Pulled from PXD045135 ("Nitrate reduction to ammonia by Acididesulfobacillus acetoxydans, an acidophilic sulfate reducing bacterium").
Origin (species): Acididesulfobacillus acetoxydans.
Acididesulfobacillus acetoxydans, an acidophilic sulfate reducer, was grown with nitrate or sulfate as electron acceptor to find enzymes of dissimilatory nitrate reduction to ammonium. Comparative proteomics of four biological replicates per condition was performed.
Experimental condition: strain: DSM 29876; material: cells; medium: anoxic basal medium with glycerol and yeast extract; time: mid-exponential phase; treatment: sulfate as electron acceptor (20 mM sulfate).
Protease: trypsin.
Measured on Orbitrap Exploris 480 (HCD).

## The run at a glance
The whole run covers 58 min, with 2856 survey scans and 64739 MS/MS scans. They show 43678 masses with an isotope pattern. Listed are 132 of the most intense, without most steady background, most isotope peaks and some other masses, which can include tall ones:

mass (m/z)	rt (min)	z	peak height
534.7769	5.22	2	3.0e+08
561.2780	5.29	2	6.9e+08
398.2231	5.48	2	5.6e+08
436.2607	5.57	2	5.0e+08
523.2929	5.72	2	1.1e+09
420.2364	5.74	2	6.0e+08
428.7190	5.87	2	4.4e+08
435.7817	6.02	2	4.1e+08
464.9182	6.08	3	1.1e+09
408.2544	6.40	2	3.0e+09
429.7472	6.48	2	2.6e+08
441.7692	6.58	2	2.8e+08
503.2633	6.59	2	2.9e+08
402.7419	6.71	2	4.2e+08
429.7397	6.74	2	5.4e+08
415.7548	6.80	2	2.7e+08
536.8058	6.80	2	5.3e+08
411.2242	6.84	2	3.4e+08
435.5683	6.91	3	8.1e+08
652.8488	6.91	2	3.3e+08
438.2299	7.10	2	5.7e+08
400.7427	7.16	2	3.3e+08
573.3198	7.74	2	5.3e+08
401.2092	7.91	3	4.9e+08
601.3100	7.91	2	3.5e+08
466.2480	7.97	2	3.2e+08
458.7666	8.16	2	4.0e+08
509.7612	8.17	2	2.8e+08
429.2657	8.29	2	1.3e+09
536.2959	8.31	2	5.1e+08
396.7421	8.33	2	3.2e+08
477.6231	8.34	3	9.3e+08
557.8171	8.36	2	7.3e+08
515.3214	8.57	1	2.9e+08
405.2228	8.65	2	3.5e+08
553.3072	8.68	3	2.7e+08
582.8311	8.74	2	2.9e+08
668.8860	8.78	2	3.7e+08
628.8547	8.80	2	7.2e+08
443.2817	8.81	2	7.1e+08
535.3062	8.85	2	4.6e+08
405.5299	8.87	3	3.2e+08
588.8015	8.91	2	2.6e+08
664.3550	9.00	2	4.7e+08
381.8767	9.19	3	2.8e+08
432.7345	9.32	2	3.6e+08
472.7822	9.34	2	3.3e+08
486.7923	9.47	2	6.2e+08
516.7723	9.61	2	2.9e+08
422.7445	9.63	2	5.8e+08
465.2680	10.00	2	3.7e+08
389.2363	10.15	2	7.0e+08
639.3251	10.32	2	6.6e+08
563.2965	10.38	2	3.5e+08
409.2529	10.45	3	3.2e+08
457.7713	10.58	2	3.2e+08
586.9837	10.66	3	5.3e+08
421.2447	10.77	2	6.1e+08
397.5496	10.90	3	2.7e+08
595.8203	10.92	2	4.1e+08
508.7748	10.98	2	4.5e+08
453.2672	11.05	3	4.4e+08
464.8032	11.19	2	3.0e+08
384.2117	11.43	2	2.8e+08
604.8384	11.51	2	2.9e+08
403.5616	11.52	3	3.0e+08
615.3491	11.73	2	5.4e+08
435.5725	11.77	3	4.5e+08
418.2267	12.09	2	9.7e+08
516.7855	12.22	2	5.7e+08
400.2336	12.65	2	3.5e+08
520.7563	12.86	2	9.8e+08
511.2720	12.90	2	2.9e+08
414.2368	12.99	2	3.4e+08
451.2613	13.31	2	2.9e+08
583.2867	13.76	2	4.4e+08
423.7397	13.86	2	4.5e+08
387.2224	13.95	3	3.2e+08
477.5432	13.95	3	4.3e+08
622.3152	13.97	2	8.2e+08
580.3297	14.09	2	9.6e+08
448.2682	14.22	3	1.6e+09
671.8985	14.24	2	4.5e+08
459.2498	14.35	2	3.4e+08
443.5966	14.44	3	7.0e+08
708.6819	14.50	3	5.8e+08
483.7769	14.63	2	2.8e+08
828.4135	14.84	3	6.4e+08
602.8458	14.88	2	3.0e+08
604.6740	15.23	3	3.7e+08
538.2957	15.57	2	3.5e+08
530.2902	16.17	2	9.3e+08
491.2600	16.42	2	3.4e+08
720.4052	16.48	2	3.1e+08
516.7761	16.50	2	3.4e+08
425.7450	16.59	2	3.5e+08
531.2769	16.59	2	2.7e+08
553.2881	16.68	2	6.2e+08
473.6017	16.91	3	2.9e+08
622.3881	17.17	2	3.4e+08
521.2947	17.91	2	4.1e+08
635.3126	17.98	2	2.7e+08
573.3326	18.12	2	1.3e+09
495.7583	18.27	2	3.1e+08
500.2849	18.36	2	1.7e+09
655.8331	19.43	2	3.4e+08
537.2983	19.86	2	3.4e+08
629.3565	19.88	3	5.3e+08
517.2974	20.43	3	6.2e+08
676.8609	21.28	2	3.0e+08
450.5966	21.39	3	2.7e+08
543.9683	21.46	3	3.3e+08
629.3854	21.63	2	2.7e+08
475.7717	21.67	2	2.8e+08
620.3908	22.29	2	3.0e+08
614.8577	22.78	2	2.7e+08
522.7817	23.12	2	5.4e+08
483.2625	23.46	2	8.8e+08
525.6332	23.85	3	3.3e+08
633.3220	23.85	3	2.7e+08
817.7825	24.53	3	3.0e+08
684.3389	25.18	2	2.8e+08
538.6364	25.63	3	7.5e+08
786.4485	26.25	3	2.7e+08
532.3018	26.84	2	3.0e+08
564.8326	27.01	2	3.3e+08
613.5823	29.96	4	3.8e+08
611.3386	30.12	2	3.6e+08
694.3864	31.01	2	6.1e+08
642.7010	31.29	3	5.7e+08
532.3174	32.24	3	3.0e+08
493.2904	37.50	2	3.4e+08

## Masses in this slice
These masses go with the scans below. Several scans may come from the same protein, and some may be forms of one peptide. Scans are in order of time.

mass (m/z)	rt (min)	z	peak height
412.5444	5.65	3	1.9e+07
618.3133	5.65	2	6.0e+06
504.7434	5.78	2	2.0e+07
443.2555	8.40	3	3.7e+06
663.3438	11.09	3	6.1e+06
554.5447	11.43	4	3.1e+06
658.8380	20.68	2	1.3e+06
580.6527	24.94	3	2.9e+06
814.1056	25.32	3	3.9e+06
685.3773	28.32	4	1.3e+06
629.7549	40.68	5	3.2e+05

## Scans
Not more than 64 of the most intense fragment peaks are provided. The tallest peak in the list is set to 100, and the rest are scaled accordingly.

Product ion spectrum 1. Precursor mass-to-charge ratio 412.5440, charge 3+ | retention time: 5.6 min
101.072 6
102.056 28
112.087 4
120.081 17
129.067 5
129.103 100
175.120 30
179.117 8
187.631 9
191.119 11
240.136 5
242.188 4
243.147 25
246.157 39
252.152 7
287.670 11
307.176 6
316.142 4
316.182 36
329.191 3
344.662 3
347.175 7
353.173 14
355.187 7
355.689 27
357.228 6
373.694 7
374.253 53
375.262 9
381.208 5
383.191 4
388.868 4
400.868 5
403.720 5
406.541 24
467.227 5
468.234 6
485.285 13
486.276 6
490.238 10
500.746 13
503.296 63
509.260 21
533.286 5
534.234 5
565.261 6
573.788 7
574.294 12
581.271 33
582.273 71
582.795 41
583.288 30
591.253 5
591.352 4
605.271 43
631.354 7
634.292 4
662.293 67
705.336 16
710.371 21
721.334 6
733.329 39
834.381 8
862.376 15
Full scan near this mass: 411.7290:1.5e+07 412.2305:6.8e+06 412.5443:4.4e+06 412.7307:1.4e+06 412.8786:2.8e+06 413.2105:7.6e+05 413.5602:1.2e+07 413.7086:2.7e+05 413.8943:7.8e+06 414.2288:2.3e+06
Proposed sequence: AFRDDGAEKAR, probability 99%
Ion assignments:
101.072,int GA-CO
102.056,imm. E
112.087,imm. R-NH3
120.081,imm. F
129.067,int GA
175.120,y1
179.117,y3-NH3^2
187.631,y3^2
191.119,a2
243.147,y4-H2O^2
246.157,y2
252.152,y4^2
287.670,y5^2
307.176,y6-H2O^2
316.182,y6^2
357.228,y3-NH3
373.694,y7^2
374.253,y3
388.868,y10^3
406.541,precursor-H2O^3
485.285,y4-H2O
490.238,b4
500.746,y9-NH3^2
503.296,y4
509.260,y9^2
534.234,int FRDD
573.788,y10-H2O^2
582.795,y10^2
605.271,b5
631.354,y6
662.293,b6
705.336,a7
733.329,b7
834.381,a8
862.376,b8

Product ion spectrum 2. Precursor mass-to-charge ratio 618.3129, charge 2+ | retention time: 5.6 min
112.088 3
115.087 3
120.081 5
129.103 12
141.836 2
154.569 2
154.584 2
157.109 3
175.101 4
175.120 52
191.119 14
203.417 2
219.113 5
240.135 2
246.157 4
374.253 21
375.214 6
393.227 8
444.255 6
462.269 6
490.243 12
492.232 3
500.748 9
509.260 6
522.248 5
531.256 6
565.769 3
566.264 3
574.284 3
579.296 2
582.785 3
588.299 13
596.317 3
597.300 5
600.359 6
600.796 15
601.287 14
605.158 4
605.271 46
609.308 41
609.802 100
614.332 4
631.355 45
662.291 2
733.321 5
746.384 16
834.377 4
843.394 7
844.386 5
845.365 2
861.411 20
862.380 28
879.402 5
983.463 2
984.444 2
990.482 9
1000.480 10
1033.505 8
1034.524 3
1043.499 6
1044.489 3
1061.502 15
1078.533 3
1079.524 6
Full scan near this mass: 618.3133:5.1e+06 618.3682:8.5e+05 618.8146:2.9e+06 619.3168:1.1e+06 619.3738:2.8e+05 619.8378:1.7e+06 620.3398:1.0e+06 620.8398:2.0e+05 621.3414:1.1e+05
The same neutral mass as scan 1, at another charge and at about the same time. Shared peaks include that scan's b6, b7, b8, y1, y2, y3, y6 and y9^2.
Proposed sequence: AFRDDGAEKAR, probability 99%
Ion assignments:
112.088,imm. R-NH3
120.081,imm. F
157.109,y1-H2O
175.120,y1
191.119,a2
219.113,b2
246.157,y2
374.253,y3
375.214,b3
490.243,b4
500.748,y9-NH3^2
509.260,y9^2
522.248,b10-H2O^2
531.256,b10^2
574.284,y10-NH3^2
605.271,b5
609.308,precursor-H2O^2
609.802,precursor-NH3^2
614.332,y6-NH3
631.355,y6
662.291,b6
733.321,b7
746.384,y7
834.377,a8
843.394,y8-H2O
844.386,y8-NH3
861.411,y8
862.380,b8
1000.480,y9-NH3
1033.505,a10
1043.499,b10-H2O
1044.489,b10-NH3
1061.502,b10

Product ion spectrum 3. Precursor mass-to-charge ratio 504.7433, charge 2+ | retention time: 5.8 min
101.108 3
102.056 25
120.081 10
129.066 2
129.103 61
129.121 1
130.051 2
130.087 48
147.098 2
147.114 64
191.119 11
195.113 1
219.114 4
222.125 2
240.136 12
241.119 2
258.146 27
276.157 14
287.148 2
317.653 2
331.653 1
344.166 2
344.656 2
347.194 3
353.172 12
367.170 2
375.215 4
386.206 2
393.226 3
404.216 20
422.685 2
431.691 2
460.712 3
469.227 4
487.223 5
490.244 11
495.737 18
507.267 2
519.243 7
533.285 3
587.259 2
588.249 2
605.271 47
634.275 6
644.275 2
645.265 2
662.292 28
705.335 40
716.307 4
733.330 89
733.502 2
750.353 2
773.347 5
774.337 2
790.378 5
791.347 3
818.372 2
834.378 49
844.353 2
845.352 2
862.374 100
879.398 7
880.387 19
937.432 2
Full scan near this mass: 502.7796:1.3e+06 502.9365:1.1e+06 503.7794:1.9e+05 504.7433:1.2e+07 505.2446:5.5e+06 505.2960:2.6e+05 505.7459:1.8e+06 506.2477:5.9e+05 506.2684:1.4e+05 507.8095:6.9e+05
Relative to scan 1, this peptide measures about 227.14 Da lighter. Recurring here: scan 1's b4, b5, b6, b7 and b8. Moved by the same mass, divided by the ion's charge: that scan's y3 to 147.114 (y1 here), y4 to 276.157 (y2 here), y6 to 404.216 (y4 here), y10^2 to 469.227 (y8^2 here).
Proposed sequence: AFRDDGAEK, probability 99%
Ion assignments:
101.108,imm. K
102.056,imm. E
120.081,imm. F
129.066,int GA
129.103,y1-H2O
130.087,y1-NH3
147.114,y1
191.119,a2
219.114,b2
258.146,y2-H2O
276.157,y2
331.653,b6^2
347.194,y3
367.170,b7^2
375.215,b3
386.206,y4-H2O
404.216,y4
422.685,b8-H2O^2
431.691,b8^2
460.712,y8-NH3^2
469.227,y8^2
490.244,b4
495.737,precursor-H2O^2
519.243,y5
587.259,b5-H2O
588.249,b5-NH3
605.271,b5
634.275,y6
645.265,b6-NH3
662.292,b6
705.335,a7
716.307,b7-NH3
733.330,b7
773.347,y7-NH3
790.378,y7
834.378,a8
845.352,b8-NH3
862.374,b8

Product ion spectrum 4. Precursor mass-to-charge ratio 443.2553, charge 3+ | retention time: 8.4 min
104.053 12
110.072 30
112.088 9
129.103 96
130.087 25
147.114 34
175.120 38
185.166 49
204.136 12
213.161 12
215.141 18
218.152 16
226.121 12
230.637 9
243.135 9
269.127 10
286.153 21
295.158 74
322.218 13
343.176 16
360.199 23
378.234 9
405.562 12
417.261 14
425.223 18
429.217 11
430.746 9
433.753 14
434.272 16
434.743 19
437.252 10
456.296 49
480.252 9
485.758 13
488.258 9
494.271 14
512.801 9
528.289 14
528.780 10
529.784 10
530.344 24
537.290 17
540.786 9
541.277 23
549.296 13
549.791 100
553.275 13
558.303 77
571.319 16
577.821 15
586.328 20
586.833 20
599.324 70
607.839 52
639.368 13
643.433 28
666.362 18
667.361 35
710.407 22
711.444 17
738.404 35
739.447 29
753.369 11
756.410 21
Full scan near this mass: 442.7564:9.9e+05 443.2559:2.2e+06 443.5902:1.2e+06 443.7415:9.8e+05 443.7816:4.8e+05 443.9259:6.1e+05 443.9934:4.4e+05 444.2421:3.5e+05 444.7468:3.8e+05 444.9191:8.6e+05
Proposed sequence: LVQLREERER, probability 99%
Ion assignments:
112.088,imm. R-NH3
175.120,y1
185.166,a2
213.161,b2
230.637,y3^2
286.153,y2-H2O
295.158,y4^2
405.562,y9^3
429.217,y6-NH3^2
437.252,precursor-H2O^3
485.758,y7-NH3^2
494.271,y7^2
512.801,b8^2
549.296,y8-H2O^2
549.791,y8-NH3^2
558.303,y8^2
599.324,y9-NH3^2
607.839,y9^2
739.447,b6

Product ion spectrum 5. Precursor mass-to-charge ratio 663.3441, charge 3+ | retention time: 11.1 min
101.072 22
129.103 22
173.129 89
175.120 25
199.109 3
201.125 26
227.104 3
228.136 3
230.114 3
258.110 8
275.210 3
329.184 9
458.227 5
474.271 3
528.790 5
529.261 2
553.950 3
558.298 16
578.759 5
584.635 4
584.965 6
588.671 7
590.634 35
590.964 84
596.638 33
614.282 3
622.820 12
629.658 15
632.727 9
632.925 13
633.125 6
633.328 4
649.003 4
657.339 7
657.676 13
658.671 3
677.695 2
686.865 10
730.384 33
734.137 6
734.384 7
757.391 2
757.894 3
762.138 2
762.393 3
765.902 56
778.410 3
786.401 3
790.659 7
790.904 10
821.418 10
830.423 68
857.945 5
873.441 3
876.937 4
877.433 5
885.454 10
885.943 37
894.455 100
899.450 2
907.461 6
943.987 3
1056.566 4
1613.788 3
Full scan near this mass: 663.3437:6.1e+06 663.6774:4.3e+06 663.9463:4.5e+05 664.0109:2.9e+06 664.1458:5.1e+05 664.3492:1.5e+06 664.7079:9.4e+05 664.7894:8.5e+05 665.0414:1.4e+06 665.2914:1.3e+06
Proposed sequence: TVQEASKEGAVREEALDR, probability 99%
Ion assignments:
101.072,imm. Q
173.129,a2
175.120,y1
201.125,b2
228.136,int VQ
230.114,int QE-CO
258.110,int QE
329.184,b3
458.227,b4
474.271,y4
529.261,b5
553.950,y15^3
558.298,y10^2
596.638,y16^3
622.820,y11^2
629.658,y17^3
657.339,precursor-H2O^3
657.676,precursor-H2O^3 13C
686.865,y12^2
730.384,y13^2
757.391,y14-NH3^2
757.894,y14-NH3^2 13C
765.902,y14^2
821.418,y15-H2O^2
830.423,y15^2
873.441,b8
885.454,y16-H2O^2
885.943,y16-NH3^2
894.455,y16^2
907.461,b17^2
943.987,y17^2

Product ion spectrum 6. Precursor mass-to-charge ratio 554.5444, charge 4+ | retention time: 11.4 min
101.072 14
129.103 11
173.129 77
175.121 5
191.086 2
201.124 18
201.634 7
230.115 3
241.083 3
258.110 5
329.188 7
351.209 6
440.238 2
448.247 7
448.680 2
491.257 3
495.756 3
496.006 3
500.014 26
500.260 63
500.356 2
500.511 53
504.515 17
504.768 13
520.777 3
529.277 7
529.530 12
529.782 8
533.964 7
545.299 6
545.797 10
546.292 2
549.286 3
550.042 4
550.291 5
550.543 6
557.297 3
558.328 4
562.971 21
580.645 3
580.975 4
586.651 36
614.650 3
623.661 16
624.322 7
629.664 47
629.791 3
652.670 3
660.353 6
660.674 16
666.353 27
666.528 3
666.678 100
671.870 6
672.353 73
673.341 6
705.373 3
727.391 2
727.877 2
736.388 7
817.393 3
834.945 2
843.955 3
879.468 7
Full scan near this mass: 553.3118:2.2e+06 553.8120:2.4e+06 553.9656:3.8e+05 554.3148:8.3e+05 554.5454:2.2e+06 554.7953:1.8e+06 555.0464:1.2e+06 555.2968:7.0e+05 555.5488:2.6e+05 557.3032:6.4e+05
Relative to scan 5, this peptide measures about 227.14 Da heavier. Recurring here: that scan's b2, b3 and y1. Moved by the same mass, divided by the ion's charge: that scan's y10^2 to 671.870 (y12^2 here), y11^2 to 736.388 (y13^2 here), y13^2 to 843.955 (y15^2 here), y14^2 to 879.468 (y16^2 here), y15^3 to 629.664 (y17^3 here).
Proposed sequence: TVQEASKEGAVREEALDRAR, probability 99%
Ion assignments:
101.072,imm. Q
173.129,a2
175.121,y1
201.124,b2
201.634,y3^2
230.115,int QE-CO
258.110,int QE
329.188,b3
351.209,y6^2
448.247,y12^3
491.257,y13^3
500.260,y4-NH3
504.515,y18^4
504.768,y18^4 13C
529.277,b15^3
533.964,y14^3
550.042,precursor-H2O^4
550.291,precursor-NH3^4
550.543,precursor-NH3^4 13C
562.971,y15^3
586.651,y16^3
629.664,y17^3
671.870,y12^2
672.353,y18^3
705.373,y19^3
727.391,y13-H2O^2
727.877,y13-NH3^2
736.388,y13^2
834.945,y15-H2O^2
843.955,y15^2
879.468,y16^2

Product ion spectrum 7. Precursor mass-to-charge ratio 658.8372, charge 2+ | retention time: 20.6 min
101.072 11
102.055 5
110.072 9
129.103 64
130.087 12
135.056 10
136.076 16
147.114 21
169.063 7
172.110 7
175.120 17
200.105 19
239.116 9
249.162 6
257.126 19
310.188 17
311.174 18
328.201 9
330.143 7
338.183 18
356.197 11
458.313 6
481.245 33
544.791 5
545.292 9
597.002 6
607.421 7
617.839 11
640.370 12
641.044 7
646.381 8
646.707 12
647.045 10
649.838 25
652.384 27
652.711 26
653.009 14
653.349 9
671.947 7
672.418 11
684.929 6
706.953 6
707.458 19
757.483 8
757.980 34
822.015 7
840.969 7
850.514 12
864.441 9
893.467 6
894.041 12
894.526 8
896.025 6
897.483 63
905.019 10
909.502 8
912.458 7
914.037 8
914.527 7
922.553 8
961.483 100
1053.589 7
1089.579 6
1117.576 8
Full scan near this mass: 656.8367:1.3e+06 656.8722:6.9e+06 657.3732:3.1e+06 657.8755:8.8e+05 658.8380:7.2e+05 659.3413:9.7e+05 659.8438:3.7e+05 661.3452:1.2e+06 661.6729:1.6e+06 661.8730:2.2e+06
Proposed sequence: QAGVPSGM(ox)DLLGR, probability 99%
Ion assignments:
101.072,a1
172.110,a2
175.120,y1
200.105,b2
239.116,b3-H2O
257.126,b3
328.201,y3-NH3
338.183,b4-H2O
356.197,b4
458.313,y4
481.245,y9^2
649.838,precursor-H2O^2
897.483,y9-CH4SO
961.483,y9
1117.576,y11

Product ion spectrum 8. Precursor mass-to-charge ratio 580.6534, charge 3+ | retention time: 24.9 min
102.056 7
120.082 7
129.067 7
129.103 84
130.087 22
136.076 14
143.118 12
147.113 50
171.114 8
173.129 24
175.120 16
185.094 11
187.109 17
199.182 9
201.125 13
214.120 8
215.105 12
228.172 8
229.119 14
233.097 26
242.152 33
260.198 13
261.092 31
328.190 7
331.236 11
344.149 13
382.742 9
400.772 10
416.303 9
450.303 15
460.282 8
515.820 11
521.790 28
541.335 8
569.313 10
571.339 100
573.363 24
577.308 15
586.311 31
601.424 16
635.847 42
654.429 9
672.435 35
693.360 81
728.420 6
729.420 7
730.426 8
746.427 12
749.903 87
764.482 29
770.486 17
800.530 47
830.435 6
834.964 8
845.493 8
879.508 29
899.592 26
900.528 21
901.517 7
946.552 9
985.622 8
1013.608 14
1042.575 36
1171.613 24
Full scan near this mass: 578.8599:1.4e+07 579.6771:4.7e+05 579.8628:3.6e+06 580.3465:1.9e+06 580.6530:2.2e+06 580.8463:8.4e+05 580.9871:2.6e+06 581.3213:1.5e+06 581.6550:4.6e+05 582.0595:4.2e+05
Proposed sequence: AGILDVEYDYGKIKR, probability 99%
Ion assignments:
102.056,imm. E
129.067,b2
136.076,imm. Y
175.120,y1
242.152,b3
328.190,int LDV
344.149,int DVE
382.742,y6^2
416.303,y3
521.790,y8^2
577.308,y9-H2O^2
586.311,y9^2
601.424,y5
635.847,y10^2
693.360,y11^2
749.903,y12^2
764.482,y6
834.964,y14^2
879.508,y7
1042.575,y8
1171.613,y9
Probably mixed in: EMVKVLEALK, 2+, precursor 580.34. Ions: y1 147.113, y2 260.198, b2 261.092, y3 331.236, y4 460.282, y5 573.363, y6 672.435, y7 800.530, y8 899.592

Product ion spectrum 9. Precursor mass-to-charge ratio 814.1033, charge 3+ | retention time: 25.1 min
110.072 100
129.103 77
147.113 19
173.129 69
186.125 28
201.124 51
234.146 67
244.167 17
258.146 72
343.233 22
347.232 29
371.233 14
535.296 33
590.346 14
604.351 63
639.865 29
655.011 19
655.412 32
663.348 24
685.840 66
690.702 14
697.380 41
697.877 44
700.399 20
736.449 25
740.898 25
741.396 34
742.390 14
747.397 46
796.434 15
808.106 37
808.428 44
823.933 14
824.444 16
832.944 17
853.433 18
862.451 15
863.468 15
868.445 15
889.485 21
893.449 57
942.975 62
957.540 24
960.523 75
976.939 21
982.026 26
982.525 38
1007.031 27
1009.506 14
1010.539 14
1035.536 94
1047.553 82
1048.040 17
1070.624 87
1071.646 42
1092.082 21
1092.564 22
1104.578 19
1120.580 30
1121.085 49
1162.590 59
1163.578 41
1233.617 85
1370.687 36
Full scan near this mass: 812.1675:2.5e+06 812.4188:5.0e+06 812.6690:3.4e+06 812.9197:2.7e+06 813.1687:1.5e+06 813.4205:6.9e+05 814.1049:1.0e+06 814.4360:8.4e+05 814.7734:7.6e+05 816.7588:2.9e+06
Proposed sequence: SLGLGKVGSSAIHADSPSIQGMISK, probability 99%
Ion assignments:
110.072,imm. H
129.103,y1-H2O
147.113,y1
173.129,a2
186.125,int GK
201.124,b2
234.146,y2
258.146,b3
343.233,a4
347.232,y3
371.233,b4
535.296,y5
604.351,b13^2
639.865,b14^2
655.412,b7
663.348,y6
685.840,y13^2
697.380,b15^2
697.877,b15^2 13C
740.898,b16^2
741.396,b16^2 13C
742.390,y14^2
747.397,y23^3
808.106,precursor-H2O^3
808.428,precursor-NH3^3
823.933,b18-H2O^2
832.944,b18^2
863.468,y8
889.485,b19^2
893.449,y18^2
942.975,y19^2
957.540,b11
960.523,y9
982.026,b21^2
982.525,b21^2 13C
1007.031,y20^2
1035.536,y21^2
1047.553,y10
1070.624,b12
1092.082,y22^2
1120.580,y23^2
1121.085,y23^2 13C
1162.590,y11
1233.617,y12
1370.687,y13

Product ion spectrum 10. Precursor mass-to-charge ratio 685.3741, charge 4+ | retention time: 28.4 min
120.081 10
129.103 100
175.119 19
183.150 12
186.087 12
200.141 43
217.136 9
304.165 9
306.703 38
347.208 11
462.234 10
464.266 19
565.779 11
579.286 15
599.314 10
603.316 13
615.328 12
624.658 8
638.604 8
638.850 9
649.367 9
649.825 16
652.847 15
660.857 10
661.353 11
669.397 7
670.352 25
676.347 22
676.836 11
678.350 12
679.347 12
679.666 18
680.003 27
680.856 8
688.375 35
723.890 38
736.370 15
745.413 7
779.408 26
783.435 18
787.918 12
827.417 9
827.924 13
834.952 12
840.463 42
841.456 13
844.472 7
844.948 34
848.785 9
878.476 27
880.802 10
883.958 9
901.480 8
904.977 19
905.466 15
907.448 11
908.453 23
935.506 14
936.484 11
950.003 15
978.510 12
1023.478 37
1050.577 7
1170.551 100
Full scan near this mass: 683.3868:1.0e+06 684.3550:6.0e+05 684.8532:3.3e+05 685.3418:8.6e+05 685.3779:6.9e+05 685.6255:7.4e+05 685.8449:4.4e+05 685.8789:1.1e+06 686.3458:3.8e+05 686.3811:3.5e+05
Proposed sequence: RAELEALGPINQAAVTEYPALAERR, probability 99%
Ion assignments:
175.119,y1
599.314,b5
603.316,y10^2
652.847,y11^2
670.352,b6
680.856,precursor-H2O^4
688.375,y12^2
723.890,y13^2
779.408,y14-NH3^2
783.435,b7
787.918,y14^2
840.463,b8
844.948,y15^2
901.480,y16^2
950.003,y17^2
978.510,y18^2
1050.577,b10
Probably mixed in: AKFDETVDAAFR, 2+, precursor 685.34. Ions: b2 200.141, b3 347.208, b4 462.234, y5 579.286, y8 908.453, y9 1023.478

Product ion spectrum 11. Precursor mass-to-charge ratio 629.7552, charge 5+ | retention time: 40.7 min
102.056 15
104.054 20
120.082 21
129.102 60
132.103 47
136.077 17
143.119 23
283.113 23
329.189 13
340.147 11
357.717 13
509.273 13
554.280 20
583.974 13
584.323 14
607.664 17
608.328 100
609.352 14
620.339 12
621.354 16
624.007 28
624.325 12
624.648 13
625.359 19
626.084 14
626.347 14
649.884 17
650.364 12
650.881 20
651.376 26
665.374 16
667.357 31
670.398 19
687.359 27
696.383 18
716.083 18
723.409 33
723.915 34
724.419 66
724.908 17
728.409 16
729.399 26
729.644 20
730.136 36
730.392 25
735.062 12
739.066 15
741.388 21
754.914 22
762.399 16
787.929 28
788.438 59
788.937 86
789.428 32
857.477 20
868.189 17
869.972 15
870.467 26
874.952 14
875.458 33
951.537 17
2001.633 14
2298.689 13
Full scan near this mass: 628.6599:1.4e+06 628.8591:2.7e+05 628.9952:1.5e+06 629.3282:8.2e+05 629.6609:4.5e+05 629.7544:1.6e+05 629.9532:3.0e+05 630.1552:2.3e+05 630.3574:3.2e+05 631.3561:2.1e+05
Proposed sequence: unidentified

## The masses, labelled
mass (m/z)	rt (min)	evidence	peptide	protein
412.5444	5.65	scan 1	AFRDDGAEKAR	argB
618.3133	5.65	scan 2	AFRDDGAEKAR	argB
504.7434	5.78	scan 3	AFRDDGAEK	argB
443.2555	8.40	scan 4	LVQLREERER	smc
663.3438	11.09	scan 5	TVQEASKEGAVREEALDR	smc
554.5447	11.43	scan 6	TVQEASKEGAVREEALDRAR	smc
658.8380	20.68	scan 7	QAGVPSGM(ox)DLLGR	hisS
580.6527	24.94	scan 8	AGILDVEYDYGKIKR	Threonine synthase (A0A8S0WHY0)
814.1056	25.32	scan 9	SLGLGKVGSSAIHADSPSIQGMISK	rpmD
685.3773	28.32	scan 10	RAELEALGPINQAAVTEYPALAERR	smc
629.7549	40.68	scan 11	not assigned	-

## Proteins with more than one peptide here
- Scans 1, 2 and 3: 2 peptides of Acetylglutamate kinase (argB, A0A8S0XVE9). These scans cover residues 2-12 of its 297 residues.
- Scans 4, 5, 6 and 10: 4 peptides of Chromosome partition protein Smc (smc, A0A8S0WHI2). These scans cover residues 360-379, 899-908 and 986-1010 of its 1197 residues.